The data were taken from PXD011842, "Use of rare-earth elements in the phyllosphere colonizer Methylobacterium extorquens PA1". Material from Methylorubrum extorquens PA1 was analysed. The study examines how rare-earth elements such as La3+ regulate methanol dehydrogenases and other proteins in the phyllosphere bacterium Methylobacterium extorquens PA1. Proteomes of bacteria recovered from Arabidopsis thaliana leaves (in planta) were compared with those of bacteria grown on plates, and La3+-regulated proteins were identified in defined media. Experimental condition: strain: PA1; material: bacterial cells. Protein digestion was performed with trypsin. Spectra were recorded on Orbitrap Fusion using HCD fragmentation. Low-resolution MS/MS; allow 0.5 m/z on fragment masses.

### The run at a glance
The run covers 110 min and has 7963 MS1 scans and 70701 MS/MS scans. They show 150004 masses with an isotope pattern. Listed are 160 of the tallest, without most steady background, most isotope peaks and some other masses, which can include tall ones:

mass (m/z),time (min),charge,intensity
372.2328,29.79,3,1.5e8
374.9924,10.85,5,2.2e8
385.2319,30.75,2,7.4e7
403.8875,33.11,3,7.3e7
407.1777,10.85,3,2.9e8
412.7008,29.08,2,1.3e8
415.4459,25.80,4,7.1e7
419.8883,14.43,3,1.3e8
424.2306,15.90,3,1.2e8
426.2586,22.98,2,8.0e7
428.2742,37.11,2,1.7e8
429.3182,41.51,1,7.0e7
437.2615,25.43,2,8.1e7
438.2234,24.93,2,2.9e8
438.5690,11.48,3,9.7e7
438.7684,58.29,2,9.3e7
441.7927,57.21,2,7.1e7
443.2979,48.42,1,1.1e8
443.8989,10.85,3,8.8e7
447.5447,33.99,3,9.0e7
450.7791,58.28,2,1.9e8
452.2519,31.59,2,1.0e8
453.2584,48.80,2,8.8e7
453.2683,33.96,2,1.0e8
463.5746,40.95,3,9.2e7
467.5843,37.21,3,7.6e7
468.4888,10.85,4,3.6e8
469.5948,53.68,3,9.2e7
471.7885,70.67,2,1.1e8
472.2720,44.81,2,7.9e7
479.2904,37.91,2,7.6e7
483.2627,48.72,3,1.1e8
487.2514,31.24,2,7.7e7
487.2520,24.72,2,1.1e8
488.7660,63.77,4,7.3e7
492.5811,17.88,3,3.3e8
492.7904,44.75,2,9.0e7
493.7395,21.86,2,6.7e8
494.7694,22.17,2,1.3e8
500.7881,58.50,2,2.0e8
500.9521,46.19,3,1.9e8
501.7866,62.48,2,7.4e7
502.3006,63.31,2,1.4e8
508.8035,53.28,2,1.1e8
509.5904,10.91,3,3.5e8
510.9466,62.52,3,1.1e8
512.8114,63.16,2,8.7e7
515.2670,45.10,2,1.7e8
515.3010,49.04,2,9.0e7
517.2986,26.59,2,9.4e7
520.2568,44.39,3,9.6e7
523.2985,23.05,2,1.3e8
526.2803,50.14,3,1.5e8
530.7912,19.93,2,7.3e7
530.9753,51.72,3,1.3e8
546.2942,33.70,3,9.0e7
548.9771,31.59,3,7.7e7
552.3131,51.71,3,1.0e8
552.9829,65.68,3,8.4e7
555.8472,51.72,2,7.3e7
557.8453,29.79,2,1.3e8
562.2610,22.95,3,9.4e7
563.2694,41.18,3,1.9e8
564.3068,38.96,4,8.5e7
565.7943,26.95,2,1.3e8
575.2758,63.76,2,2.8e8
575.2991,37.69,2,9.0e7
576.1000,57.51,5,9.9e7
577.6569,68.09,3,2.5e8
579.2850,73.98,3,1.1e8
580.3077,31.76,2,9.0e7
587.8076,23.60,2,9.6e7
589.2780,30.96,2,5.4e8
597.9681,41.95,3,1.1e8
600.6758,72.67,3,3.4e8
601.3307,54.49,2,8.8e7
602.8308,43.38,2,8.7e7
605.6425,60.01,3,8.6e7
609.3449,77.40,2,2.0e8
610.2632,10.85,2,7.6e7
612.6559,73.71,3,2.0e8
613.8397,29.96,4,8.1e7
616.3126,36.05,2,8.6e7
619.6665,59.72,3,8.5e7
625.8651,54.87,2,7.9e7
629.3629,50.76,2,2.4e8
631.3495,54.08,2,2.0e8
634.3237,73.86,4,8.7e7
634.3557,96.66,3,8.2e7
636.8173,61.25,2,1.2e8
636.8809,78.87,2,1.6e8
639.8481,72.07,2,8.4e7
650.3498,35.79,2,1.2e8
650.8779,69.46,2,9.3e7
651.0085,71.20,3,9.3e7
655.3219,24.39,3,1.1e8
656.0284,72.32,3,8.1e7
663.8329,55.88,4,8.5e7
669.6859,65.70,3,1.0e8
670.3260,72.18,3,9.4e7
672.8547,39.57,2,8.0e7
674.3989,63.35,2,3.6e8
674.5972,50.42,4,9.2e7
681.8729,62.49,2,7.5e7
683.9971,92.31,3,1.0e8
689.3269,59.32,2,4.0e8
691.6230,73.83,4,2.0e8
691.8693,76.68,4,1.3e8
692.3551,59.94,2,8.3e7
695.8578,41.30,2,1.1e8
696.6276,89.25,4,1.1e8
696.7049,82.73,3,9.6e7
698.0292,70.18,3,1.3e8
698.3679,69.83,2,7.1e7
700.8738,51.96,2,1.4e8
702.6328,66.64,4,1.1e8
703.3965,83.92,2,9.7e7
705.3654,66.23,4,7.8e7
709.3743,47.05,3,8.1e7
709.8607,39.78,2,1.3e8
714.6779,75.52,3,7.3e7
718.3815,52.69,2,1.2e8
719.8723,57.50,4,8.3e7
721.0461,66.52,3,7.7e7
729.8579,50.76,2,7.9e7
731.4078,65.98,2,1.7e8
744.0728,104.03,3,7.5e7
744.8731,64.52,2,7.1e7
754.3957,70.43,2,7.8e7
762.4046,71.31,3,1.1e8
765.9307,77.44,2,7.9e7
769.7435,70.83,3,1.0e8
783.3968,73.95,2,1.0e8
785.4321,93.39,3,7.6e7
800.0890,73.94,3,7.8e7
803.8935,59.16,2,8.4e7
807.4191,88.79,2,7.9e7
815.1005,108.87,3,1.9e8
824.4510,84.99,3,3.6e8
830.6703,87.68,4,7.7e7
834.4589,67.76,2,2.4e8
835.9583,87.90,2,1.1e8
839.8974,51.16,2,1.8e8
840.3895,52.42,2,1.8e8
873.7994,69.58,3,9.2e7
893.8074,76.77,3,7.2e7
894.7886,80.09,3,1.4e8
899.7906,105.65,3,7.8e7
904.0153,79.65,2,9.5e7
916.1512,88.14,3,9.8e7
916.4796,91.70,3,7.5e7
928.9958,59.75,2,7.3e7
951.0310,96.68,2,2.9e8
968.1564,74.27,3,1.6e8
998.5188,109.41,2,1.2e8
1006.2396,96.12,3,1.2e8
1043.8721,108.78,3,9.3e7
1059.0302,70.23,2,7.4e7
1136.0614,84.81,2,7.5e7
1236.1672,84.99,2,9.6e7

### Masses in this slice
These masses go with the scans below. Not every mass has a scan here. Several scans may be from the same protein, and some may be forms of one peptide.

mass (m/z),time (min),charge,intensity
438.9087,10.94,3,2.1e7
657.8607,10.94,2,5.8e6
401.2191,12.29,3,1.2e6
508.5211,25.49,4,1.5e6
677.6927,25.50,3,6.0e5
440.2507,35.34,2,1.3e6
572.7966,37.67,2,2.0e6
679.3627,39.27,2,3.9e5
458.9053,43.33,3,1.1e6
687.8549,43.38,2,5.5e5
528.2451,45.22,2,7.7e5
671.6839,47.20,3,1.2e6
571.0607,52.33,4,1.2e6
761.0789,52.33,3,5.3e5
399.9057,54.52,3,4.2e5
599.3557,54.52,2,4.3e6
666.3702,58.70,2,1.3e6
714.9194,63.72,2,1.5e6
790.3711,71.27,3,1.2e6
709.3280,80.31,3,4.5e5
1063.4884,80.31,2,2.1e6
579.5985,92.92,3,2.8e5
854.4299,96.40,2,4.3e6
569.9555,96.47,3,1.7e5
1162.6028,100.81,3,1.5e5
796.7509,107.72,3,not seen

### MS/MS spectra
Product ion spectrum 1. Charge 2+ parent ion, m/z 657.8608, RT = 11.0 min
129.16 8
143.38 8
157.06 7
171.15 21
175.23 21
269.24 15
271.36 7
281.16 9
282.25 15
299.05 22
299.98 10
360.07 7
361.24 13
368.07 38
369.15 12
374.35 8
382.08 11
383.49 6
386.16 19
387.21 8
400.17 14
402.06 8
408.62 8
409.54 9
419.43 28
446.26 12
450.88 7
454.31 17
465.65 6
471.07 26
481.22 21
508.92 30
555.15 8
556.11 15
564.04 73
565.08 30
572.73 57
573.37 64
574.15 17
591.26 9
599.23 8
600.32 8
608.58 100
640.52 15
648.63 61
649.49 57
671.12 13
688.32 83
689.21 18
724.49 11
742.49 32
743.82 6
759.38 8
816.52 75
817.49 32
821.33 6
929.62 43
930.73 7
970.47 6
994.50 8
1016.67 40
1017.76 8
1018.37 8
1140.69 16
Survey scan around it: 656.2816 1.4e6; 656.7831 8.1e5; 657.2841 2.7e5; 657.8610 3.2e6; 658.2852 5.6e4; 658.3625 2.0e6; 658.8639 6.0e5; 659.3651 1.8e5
Best candidate: VAQSIKDQAAQR (0.99)
Source protein: Transcription termination/antitermination protein NusG (nusG, A0A1S1P0P0, Methylorubrum extorquens)
Fragment ions: y11^2 (608.58) | y6 (688.32) | y7 (816.52) | y5 (573.37) | prec-H2O^2 (648.63) | y10^2 (572.73) | y8 (929.62) | y9 (1016.67) | y7 13C (817.49) | b7 (742.49) | y9^2 (508.92) | y1 (175.23) | b2 (171.15) | b4 (386.16) | y6 13C (689.21) | b11 (1140.69) | b3-NH3 (282.25) | b7-H2O (724.49) | b3-H2O (281.16) | b10-H2O (994.50) | y3 (374.35) | y9 13C (1017.76) | a3 (271.36) | y8 13C (930.73) | y1-H2O (157.06)

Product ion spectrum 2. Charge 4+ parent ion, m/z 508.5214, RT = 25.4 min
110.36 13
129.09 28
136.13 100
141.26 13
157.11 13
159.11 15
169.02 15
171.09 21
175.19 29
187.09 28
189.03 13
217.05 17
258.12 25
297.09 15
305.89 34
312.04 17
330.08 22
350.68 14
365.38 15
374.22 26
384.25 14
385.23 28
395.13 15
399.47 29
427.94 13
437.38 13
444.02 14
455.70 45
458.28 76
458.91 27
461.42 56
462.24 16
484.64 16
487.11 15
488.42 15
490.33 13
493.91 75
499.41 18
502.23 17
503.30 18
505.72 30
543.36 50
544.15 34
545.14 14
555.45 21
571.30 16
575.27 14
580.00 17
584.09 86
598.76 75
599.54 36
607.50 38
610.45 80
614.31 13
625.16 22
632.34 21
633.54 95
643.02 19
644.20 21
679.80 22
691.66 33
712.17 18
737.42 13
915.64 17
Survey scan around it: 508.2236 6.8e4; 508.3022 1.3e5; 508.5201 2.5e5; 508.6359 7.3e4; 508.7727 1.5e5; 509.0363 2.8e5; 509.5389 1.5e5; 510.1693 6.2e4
Best candidate: TDSSTASPAQVAPAHPKPLR (0.99)
Source protein: Chromosome partitioning protein ParA (BK022_08085, A0A1S1P237, Methylorubrum extorquens)
Fragment ions: y5 (610.45) | y8^2 (458.28) | y9^2 (493.91) | y13^3 (461.42) | y10^2 (543.36) | y11^2 or b13^2 (607.50) | y5^2 (305.89) | y13^2 (691.66) | y1 (175.19) | y3 (385.23) | b7-H2O (632.34) | y12^2 or b14^2 (643.02) | b2 (217.05) | y8 (915.64) | a2 (189.03) | y1-H2O (157.11)

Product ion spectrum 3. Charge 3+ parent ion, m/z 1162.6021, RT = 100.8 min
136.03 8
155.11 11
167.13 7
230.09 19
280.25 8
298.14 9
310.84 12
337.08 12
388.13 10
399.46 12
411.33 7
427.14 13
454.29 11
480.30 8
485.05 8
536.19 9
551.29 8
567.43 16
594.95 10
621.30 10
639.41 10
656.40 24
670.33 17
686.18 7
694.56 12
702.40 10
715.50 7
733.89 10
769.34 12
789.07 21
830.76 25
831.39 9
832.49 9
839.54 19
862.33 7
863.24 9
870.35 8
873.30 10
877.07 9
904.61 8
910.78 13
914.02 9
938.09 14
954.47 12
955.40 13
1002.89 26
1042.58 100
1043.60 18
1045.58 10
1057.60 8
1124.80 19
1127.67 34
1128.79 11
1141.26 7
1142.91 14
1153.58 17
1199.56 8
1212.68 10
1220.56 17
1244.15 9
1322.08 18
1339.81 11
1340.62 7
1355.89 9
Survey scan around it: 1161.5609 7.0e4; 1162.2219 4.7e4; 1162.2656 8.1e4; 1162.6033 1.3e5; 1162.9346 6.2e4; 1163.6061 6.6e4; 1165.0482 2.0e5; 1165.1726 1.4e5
Best candidate: unidentified

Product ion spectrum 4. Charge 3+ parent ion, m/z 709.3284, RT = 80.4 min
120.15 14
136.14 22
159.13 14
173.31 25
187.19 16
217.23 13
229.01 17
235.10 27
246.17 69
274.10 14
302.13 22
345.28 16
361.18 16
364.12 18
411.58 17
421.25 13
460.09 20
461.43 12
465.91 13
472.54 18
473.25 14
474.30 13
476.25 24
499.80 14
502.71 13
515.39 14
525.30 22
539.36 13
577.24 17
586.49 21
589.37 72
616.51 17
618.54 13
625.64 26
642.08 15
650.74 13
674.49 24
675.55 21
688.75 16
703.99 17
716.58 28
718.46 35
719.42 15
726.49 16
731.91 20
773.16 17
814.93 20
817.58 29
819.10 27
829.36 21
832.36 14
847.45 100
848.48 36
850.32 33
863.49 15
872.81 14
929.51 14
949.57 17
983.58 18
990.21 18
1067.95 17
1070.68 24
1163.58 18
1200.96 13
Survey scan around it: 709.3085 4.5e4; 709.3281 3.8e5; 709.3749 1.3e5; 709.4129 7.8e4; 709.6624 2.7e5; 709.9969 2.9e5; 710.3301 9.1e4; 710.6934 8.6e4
Best candidate: VSDGPFASFNGTVEEIDDAR (0.99)
Source protein: Transcription termination/antitermination protein NusG (nusG, A0A1S1P0P0, Methylorubrum extorquens)
Fragment ions: y7 (847.45) | y5 (589.37) | y2 (246.17) | y7 13C (848.48) | y6 (718.46) | y4 (476.25) | b7 or y12-H2O^2 (674.49) | b3 (302.13) | y7-H2O (829.36) | b2 (187.19) | y3 (361.18) | y6 13C (719.42) | immonium F (120.15) | y8-NH3 (929.51) | a2 (159.13)

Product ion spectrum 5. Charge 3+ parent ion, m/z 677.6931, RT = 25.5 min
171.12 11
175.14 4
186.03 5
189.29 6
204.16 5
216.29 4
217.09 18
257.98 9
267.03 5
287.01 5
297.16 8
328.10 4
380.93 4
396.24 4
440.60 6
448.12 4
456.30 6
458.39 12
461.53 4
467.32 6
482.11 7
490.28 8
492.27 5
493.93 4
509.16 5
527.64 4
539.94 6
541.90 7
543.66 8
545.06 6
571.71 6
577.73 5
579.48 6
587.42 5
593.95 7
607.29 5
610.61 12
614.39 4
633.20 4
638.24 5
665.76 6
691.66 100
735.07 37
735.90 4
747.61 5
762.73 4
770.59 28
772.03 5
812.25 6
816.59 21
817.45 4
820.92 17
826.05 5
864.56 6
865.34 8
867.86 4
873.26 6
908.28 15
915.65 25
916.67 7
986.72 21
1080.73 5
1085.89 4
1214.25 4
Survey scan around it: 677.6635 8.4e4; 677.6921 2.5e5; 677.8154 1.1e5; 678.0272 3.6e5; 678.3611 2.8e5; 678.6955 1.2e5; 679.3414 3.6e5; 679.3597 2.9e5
Same neutral mass as scan 2, in a different charge state and at about the same time. Shared peaks include scan 2's b2, y1, y5, y8, y8^2, y10^2 and y13^2.
Best candidate: TDSSTASPAQVAPAHPKPLR (0.99)
Source protein: Chromosome partitioning protein ParA (BK022_08085, A0A1S1P237, Methylorubrum extorquens)
Fragment ions: y13^2 (691.66) | y14^2 (735.07) | y15^2 (770.59) | y8 (915.65) | y9 (986.72) | b2 (217.09) | y16^2 (820.92) | y18^2 (908.28) | y8^2 (458.39) | y5 (610.61) | y10^2 (543.66) | y8 13C (916.67) | y17^2 (864.56) | b5 (492.27) | y10 (1085.89) | y1 (175.14)

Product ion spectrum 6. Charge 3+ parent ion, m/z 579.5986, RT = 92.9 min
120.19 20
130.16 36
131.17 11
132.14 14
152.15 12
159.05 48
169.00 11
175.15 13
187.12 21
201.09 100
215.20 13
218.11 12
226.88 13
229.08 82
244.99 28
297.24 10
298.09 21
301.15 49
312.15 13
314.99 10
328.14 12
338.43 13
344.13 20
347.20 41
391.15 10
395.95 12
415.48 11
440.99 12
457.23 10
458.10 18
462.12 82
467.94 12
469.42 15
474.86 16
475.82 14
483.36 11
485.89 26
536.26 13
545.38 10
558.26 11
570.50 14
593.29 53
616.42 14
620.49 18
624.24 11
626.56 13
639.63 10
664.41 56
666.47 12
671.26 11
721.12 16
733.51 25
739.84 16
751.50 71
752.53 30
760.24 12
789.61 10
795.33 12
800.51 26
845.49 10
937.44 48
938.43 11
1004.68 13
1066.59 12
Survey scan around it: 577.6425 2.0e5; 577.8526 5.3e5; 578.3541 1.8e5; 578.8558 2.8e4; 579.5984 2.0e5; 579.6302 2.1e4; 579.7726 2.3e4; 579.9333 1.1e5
Best candidate: DLVEDVEWSAMDATR (0.99)
Source protein: 2-isopropylmalate synthase (leuA, A0A2N9AQT8, Methylorubrum extorquens)
Fragment ions: a2 (201.09) | y4 (462.12) | b2 (229.08) | y7 (751.50) | y6 (664.41) | y5 (593.29) | y8 (937.44) | immonium W (159.05) | y3 (347.20) | y7 13C (752.53) | b7 (800.51) | y8^2 (469.42) | y1 (175.15) | b3 (328.14) | y9 (1066.59) | b6 (671.26) | y8 13C (938.43) | b4 (457.23) | y5^2 (297.24)

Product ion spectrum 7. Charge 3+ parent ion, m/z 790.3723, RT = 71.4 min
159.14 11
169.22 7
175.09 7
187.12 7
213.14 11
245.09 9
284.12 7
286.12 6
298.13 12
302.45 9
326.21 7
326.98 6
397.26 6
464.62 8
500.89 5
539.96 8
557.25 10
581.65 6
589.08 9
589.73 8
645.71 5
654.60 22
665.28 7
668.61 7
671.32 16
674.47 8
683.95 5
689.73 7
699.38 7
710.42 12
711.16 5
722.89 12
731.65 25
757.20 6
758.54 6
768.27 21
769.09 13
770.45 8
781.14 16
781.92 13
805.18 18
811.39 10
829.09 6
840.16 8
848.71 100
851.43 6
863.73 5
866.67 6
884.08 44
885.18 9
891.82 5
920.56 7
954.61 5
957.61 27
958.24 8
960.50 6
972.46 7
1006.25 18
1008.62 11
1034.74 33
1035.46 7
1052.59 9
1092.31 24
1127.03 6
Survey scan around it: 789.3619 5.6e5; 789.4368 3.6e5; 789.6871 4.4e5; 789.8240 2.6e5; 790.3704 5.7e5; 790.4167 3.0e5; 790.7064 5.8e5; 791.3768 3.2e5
Best candidate: VSDGPFASFNGTVEEIDDARSR (0.99)
Source protein: Transcription termination/antitermination protein NusG (nusG, A0A1S1P0P0, Methylorubrum extorquens)
Fragment ions: y15^2 (848.71) | y16^2 (884.08) | y19^2 (1034.74) | y17^2 (957.61) | y13^2 (731.65) | y20^2 (1092.31) | y18^2 (1006.25) | y14^2 (805.18) | y18^3 (671.32) | a2 (159.14) | y2-NH3 or y4^2 (245.09) | y16^3 (589.73) | y12^2 or b7 (674.47) | b2-H2O (169.22) | b3-H2O (284.12) | b2 (187.12) | y1 (175.09)

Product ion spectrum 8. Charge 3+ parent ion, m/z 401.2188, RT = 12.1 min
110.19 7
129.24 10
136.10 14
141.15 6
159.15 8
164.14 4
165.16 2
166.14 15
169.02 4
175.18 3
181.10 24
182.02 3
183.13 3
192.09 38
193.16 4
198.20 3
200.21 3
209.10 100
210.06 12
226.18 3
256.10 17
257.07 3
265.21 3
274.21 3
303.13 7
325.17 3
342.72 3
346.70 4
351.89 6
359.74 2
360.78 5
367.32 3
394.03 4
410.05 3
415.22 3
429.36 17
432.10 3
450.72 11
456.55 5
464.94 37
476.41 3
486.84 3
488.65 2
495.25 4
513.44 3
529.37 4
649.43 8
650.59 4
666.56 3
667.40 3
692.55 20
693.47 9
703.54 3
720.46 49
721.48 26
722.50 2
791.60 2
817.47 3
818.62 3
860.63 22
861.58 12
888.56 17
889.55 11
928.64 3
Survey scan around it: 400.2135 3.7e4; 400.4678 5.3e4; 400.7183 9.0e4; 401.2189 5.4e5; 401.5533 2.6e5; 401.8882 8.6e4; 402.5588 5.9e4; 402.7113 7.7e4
Best candidate: unknown

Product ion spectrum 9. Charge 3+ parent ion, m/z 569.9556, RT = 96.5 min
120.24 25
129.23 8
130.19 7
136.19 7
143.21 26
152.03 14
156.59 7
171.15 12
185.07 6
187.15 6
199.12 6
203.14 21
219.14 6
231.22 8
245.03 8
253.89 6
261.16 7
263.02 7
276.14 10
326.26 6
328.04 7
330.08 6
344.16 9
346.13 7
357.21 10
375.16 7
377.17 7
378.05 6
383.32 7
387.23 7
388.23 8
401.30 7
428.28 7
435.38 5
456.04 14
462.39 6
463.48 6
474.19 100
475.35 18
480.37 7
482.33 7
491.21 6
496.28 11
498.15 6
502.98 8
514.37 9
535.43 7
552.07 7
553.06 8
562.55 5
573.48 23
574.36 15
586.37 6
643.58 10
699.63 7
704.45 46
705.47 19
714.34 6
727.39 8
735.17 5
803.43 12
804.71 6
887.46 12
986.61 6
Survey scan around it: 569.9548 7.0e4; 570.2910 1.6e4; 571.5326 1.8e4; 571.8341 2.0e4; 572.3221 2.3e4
Best candidate: GLTELFDEVMVPTEK (0.99)
Source protein: Transcription termination/antitermination protein NusG (nusG, A0A1S1P0P0, Methylorubrum extorquens)
Fragment ions: y4 (474.19) | y6 (704.45) | a2 (143.21) | immonium F (120.24) | y5 (573.48) | y6 13C (705.47) | y4 13C (475.35) | b8-H2O (887.46) | b2 (171.15) | y7 (803.43) | b5-H2O (496.28) | y2 (276.14) | b5 (514.37) | b9^2 (502.98) | b4 (401.30) | y3 (377.17) | b4-H2O (383.32)

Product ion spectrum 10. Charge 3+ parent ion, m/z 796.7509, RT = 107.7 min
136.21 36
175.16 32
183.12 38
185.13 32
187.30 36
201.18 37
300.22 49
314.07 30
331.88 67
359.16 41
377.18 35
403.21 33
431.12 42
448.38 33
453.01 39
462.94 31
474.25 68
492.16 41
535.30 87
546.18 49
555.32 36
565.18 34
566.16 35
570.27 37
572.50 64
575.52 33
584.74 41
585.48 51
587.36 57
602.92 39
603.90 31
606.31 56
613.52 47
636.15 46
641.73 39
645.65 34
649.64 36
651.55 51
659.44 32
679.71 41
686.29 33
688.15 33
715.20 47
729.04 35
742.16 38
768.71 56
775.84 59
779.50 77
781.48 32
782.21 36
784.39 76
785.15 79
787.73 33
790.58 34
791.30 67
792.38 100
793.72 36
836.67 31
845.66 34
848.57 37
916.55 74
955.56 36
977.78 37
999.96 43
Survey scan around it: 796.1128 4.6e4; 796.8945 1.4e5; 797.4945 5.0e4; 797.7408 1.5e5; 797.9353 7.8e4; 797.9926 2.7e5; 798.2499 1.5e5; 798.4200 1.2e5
Best candidate: LSVAPSTMDLLGLELELASASDR (0.99)
Source protein: Chromosome partitioning protein ParA (BK022_08085, A0A1S1P237, Methylorubrum extorquens)
Fragment ions: y5 (535.30) | y6 (606.31) | b3 (300.22) | y8 (848.57) | b2 (201.18) | b6 (555.32) | y3 (377.18) | b11^2 (565.18) | y4 (448.38) | y1 (175.16)

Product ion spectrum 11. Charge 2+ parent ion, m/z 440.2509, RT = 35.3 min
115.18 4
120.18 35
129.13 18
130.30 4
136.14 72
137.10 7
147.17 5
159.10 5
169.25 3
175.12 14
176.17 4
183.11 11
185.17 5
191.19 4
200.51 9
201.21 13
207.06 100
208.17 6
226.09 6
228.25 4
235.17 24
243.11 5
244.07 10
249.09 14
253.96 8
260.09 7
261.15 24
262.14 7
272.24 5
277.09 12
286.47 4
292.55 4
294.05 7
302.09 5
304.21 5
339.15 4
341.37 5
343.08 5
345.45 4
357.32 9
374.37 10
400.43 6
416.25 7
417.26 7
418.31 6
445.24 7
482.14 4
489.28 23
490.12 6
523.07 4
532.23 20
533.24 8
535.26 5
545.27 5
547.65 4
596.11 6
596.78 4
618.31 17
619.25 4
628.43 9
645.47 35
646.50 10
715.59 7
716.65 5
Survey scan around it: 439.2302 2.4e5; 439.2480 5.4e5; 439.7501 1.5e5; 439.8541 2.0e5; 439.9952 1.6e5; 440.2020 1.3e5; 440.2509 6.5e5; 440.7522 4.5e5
Best candidate: AYLSALNK (0.99)
Source protein: 2-isopropylmalate synthase (leuA, A0A2N9AQT8, Methylorubrum extorquens)
Fragment ions: a2 (207.06) | immonium Y (136.14) | y6 (645.47) | y2 (261.15) | b2 (235.17) | y5 (532.23) | y1-H2O (129.13) | y2-NH3 (244.07) | y6 13C (646.50) | y3 (374.37) | y3-NH3 (357.32) | y6-NH3 (628.43) | y5 13C (533.24) | y4 (445.24) | y1 (147.17)

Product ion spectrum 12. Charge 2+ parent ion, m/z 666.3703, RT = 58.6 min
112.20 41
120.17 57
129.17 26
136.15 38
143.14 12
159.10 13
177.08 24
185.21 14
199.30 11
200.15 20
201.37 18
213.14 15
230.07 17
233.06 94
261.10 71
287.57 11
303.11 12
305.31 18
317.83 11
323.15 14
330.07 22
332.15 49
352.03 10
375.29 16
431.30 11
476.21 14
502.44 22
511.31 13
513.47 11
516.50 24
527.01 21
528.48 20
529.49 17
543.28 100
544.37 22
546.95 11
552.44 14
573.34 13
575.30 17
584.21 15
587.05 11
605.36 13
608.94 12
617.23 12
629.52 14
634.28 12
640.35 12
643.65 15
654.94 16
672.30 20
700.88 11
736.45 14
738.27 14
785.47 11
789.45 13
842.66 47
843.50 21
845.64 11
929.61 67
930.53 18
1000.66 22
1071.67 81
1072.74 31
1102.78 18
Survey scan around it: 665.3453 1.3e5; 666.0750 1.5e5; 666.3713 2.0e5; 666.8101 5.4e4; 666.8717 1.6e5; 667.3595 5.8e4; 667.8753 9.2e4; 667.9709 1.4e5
Best candidate: FIAASGLEPGTLR (0.99)
Source protein: Uncharacterized protein (BK022_20795, A0A1S1P2C1, Methylorubrum extorquens)
Fragment ions: y5 (543.28) | a2 (233.06) | y11 (1071.67) | b2 (261.10) | y9 (929.61) | b3 (332.15) | y8 (842.66) | y11 13C (1072.74) | y10 (1000.66) | y5 13C (544.37) | y8 13C (843.50) | y6 (672.30) | y9 13C (930.53) | a4 (375.29) | b8 (789.45) | y7 (785.47)

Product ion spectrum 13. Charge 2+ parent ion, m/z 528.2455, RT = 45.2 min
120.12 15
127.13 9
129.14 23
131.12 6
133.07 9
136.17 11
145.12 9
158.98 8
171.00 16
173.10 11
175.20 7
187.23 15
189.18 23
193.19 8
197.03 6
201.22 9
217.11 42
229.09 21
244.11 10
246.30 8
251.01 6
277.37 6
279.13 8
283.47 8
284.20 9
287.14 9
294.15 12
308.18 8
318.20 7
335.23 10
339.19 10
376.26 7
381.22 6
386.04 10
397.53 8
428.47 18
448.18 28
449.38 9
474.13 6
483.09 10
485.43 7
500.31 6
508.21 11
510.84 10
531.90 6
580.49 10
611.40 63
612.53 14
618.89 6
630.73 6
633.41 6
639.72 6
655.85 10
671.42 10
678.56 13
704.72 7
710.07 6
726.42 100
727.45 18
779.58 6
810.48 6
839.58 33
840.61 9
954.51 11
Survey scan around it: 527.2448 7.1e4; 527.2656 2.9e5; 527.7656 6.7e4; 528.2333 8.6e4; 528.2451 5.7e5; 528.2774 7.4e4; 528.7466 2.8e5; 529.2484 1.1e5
Best candidate: TDIDYLC[Carbamidomethyl]R (0.99)
Source protein: 2-isopropylmalate synthase (leuA, A0A2N9AQT8, Methylorubrum extorquens)
Fragment ions: y5 (726.42) | y4 (611.40) | b2 (217.11) | y6 (839.58) | y3 (448.18) | a2 (189.18) | y5 13C (727.45) | y4 13C (612.53) | immonium Y (136.17) | y7 (954.51) | y2 (335.23) | y3 13C (449.38) | y6 13C (840.61) | y2-NH3 (318.20) | y1 (175.20)

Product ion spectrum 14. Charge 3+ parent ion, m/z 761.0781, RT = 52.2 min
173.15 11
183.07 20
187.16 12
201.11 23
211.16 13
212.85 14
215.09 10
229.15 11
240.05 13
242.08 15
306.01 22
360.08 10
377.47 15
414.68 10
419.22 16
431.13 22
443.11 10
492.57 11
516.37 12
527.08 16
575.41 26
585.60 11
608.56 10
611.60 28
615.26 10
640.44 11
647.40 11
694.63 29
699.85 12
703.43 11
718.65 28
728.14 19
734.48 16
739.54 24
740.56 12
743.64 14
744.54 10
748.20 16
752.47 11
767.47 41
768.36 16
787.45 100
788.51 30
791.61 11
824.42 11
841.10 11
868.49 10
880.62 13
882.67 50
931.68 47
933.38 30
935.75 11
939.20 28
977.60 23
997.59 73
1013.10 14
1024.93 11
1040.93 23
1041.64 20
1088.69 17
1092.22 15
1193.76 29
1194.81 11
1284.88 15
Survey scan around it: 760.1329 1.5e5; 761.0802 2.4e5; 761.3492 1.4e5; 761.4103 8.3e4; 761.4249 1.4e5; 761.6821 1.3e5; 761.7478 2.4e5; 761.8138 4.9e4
Best candidate: VTGFLGADKAKPVPIPDAEAER (0.90)
Source protein: Transcription termination/antitermination protein NusG (nusG, A0A1S1P0P0, Methylorubrum extorquens)
Fragment ions: y7 (787.45) | y9 (997.59) | y17^2 (882.67) | y7 13C (788.51) | y11 (1193.76) | y18^2 (939.20) | b6 or y5 (575.41) | b2 (201.11) | b11 (1088.69) | b15^2 (748.20) | b13 (1284.88) | b18-H2O^2 (880.62) | b21^3 (703.43) | a2 (173.15) | y11 13C (1194.81)

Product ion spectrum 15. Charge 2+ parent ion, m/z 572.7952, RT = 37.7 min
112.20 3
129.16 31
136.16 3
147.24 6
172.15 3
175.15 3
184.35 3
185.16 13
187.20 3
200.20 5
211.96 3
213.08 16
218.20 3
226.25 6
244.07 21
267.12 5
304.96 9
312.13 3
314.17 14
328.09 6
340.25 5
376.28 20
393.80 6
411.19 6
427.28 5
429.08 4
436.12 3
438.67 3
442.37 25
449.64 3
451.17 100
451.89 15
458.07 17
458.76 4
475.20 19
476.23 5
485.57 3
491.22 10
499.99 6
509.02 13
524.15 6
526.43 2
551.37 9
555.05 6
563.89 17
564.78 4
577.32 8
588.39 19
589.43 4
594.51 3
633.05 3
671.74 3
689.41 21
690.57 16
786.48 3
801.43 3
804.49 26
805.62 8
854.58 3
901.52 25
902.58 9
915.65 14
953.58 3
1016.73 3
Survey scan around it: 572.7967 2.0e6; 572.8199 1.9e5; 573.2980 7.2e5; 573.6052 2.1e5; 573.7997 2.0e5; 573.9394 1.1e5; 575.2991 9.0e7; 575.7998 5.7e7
Best candidate: GADPDTLVASAK (0.99)
Source protein: 2-isopropylmalate synthase (leuA, A0A2N9AQT8, Methylorubrum extorquens)
Fragment ions: y9^2 (451.17) | b2 or y1-H2O (129.16) | y8 (804.49) | y9 (901.52) | y9-H2O^2 (442.37) | b3 (244.07) | y7 (689.41) | y4 (376.28) | y6 (588.39) | y5 (475.20) | prec-H2O^2 (563.89) | y10^2 (509.02) | y9 13C (902.58) | y8 13C (805.62) | y1 (147.24) | y5 13C (476.23) | y2-H2O (200.20) | y6 13C (589.43) | y2 (218.20) | y8-H2O (786.48)

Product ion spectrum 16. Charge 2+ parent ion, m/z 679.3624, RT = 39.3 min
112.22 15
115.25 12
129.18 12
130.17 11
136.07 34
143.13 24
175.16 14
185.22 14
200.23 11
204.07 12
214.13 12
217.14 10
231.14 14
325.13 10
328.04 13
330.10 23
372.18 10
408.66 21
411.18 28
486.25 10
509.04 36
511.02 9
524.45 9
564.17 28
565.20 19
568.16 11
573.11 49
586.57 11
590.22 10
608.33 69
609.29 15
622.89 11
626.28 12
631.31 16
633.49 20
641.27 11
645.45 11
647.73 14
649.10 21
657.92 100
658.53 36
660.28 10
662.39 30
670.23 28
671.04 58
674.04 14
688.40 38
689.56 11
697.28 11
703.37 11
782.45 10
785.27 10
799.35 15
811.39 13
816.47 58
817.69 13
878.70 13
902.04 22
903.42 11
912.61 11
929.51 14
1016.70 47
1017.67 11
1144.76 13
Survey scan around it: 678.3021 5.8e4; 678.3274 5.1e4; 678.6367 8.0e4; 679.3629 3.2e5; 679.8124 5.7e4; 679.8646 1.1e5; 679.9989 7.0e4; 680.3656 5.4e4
Relative to scan 1, this peptide measures about 43.00 Da heavier. The peaks in common include scan 1's y1, y6, y7, y8, y9, y9^2 and y11^2. Shifted by that mass: that scan's b2 to 214.13, b7 to 785.27.
Best candidate: [Carbamyl]-VAQSIKDQAAQR (0.80) or something unlisted (0.20)
Source protein: Transcription termination/antitermination protein NusG (nusG, A0A1S1P0P0, Methylorubrum extorquens), if the peptide is right
Fragment ions: y11^2 (608.33) | y7 (816.47) | y10^2 or y5 (573.11) | y9 (1016.70) | y6 (688.40) | y9^2 (509.04) | b4-H2O (411.18) | b1 (143.13) | y1 (175.16) | y8 (929.51) | y10 (1144.76) | b2 (214.13) | a1 (115.25) | y6 13C (689.56) | y9 13C (1017.67) | b7 (785.27) | b3-NH3 (325.13) | b5-H2O (524.45)

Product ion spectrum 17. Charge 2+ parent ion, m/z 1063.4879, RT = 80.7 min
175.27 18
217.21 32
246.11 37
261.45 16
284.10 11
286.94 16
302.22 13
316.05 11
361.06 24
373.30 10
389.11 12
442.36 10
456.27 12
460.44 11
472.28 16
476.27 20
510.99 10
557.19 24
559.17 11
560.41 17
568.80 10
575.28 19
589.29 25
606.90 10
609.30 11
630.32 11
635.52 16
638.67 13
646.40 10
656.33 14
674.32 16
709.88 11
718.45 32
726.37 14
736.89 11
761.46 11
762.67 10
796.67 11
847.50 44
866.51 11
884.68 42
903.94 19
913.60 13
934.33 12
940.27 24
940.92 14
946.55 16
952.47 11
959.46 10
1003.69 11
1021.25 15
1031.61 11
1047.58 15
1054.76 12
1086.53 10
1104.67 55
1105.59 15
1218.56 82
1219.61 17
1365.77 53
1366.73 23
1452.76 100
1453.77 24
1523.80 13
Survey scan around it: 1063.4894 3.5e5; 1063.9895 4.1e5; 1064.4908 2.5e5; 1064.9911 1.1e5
Same neutral mass as scan 4, in a different charge state and at about the same time. Recurring here: scan 4's b3, y2, y3, y4, y5, y6 and y7.
Best candidate: VSDGPFASFNGTVEEIDDAR (0.99)
Source protein: Transcription termination/antitermination protein NusG (nusG, A0A1S1P0P0, Methylorubrum extorquens)
Fragment ions: y13 (1452.76) | y11 (1218.56) | y10 (1104.67) | y12 (1365.77) | y7 (847.50) | y16^2 (884.68) | y2 (246.11) | y6 (718.45) | y5 (589.29) | y13 13C (1453.77) | y3 (361.06) | y12 13C (1366.73) | y4 (476.27) | a6 (575.28) | y1 (175.27) | y11 13C (1219.61) | y8 (946.55) | b7 (674.32) | y10 13C (1105.59) | y9 (1047.58) | b7-H2O (656.33) | b3 (302.22) | y14 (1523.80) | b5 (456.27) | prec-H2O^2 (1054.76) | b8 (761.46) | b3-H2O (284.10) | y10-H2O (1086.53) | a7 (646.40)

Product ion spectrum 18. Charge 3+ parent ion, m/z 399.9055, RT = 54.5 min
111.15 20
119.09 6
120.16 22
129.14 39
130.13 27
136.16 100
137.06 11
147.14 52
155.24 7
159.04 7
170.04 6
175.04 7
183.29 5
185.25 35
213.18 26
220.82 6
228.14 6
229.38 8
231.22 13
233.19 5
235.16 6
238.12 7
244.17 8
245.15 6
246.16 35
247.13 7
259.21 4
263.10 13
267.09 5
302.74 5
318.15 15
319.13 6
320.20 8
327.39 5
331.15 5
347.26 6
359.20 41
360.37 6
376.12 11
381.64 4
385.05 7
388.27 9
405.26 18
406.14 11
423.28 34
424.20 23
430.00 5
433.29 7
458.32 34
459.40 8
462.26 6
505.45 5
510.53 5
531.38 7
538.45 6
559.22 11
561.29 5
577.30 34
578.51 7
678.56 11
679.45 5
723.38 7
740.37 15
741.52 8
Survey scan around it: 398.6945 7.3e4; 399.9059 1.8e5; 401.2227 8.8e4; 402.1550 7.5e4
Best candidate: KFFPGYVLVK (0.99)
Source protein: Transcription termination/antitermination protein NusG (nusG, A0A1S1P0P0, Methylorubrum extorquens)
Fragment ions: immonium Y (136.16) | y1 (147.14) | y3 (359.20) | y1-H2O (129.14) | y2 (246.16) | y4 (458.32) | b3 (423.28) | b5 (577.30) | immonium F (120.16) | b3-H2O (405.26) | b6 (740.37) | y6 (678.56) | y7^2 (388.27) | b6 13C (741.52) | y4 13C (459.40) | b6-NH3 (723.38) | y3 13C (360.37) | y2-H2O (228.14) | y6 13C (679.45)

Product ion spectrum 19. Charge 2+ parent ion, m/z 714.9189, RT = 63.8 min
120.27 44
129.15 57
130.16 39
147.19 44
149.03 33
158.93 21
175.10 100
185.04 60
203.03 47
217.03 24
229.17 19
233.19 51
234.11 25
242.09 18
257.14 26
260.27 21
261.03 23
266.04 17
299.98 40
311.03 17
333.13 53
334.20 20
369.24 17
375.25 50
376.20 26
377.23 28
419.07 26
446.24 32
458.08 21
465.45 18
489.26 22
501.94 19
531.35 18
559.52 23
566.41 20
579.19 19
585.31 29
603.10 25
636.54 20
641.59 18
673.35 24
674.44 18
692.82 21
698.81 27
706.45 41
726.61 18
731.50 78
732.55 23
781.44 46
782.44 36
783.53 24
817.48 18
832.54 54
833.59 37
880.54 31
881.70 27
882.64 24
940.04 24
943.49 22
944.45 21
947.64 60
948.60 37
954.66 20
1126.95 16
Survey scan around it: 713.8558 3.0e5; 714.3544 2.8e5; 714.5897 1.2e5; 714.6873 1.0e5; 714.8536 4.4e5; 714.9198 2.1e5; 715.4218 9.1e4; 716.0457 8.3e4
Best candidate: KTQDEVIEIILK (0.85) or something unlisted (0.15)
Source protein: 2-isopropylmalate synthase (leuA, A0A2N9AQT8, Methylorubrum extorquens)
Fragment ions: y1-H2O (129.15) | y1 (147.19) | b5-NH3 (585.31) | b8 (943.49) | y2 (260.27) | y2-H2O (242.09)

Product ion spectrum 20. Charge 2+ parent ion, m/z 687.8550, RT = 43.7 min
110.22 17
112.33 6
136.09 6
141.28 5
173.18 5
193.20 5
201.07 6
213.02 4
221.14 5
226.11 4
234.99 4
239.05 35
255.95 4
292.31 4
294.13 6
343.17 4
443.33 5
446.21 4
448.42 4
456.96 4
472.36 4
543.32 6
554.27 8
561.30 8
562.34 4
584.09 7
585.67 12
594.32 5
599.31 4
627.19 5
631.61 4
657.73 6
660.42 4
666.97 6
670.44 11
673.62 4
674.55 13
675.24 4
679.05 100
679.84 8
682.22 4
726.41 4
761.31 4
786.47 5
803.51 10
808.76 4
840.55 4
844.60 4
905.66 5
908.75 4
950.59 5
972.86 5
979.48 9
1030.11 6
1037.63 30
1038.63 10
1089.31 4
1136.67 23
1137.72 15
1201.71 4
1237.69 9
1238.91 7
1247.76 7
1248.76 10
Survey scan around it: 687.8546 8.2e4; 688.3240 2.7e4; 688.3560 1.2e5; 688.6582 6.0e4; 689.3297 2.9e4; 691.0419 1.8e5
Best candidate: HTVSFEIGETVR (0.99)
Source protein: Transcription termination/antitermination protein NusG (nusG, A0A1S1P0P0, Methylorubrum extorquens)
Fragment ions: prec-H2O^2 (679.05) | b2 (239.05) | y9 (1037.63) | y10 (1136.67) | y10 13C (1137.72) | y6 (674.55) | y9 13C (1038.63) | y7 (803.51) | y11 (1237.69) | y5 (561.30) | b5-H2O (554.27) | y5-H2O (543.32) | y8 (950.59) | b2-H2O (221.14)

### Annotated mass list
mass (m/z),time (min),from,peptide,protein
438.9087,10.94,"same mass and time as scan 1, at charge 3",VAQSIKDQAAQR,nusG
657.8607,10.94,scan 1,VAQSIKDQAAQR,nusG
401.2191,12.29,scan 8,unassigned,-
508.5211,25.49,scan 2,TDSSTASPAQVAPAHPKPLR,Chromosome partitioning protein ParA (A0A1S1P237)
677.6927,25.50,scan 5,TDSSTASPAQVAPAHPKPLR,Chromosome partitioning protein ParA (A0A1S1P237)
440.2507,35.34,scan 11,AYLSALNK,leuA
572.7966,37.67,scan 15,GADPDTLVASAK,leuA
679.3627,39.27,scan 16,[Carbamyl]-VAQSIKDQAAQR (uncertain),"nusG, if the peptide is right"
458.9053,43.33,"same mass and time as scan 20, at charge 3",HTVSFEIGETVR,nusG
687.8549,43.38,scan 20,HTVSFEIGETVR,nusG
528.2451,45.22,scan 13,TDIDYLC[Carbamidomethyl]R,leuA
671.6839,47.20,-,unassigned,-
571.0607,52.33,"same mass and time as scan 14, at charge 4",VTGFLGADKAKPVPIPDAEAER,nusG
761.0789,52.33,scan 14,VTGFLGADKAKPVPIPDAEAER,nusG
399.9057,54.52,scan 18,KFFPGYVLVK,nusG
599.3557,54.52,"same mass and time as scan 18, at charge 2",KFFPGYVLVK,nusG
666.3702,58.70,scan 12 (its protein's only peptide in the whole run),FIAASGLEPGTLR,Uncharacterized protein (A0A1S1P2C1) (rests on one peptide)
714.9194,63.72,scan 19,KTQDEVIEIILK,leuA
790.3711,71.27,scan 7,VSDGPFASFNGTVEEIDDARSR,nusG
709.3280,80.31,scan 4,VSDGPFASFNGTVEEIDDAR,nusG
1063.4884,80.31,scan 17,VSDGPFASFNGTVEEIDDAR,nusG
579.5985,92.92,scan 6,DLVEDVEWSAMDATR,leuA
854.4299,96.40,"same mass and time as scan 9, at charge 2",GLTELFDEVMVPTEK,nusG
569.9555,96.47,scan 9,GLTELFDEVMVPTEK,nusG
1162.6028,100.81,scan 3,unassigned,-
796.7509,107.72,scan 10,LSVAPSTMDLLGLELELASASDR,Chromosome partitioning protein ParA (A0A1S1P237)

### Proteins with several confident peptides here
- Scans 1, 4, 7, 9, 14, 17, 18 and 20: 7 peptides of Transcription termination/antitermination protein NusG (nusG, A0A1S1P0P0, Methylorubrum extorquens). These scans cover residues 18-44, 59-68, 85-106 and 120-153 of its 177 residues. Scan 16 may belong here too.
- Scans 2, 5 and 10: 2 peptides of Chromosome partitioning protein ParA (BK022_08085, A0A1S1P237, Methylorubrum extorquens). These scans cover residues 2-21 and 100-122 of its 286 residues.
- Scans 6, 11, 13, 15 and 19: 5 peptides of 2-isopropylmalate synthase (leuA, A0A2N9AQT8, Methylorubrum extorquens). These scans cover residues 120-131, 138-160 and 485-504 of its 520 residues.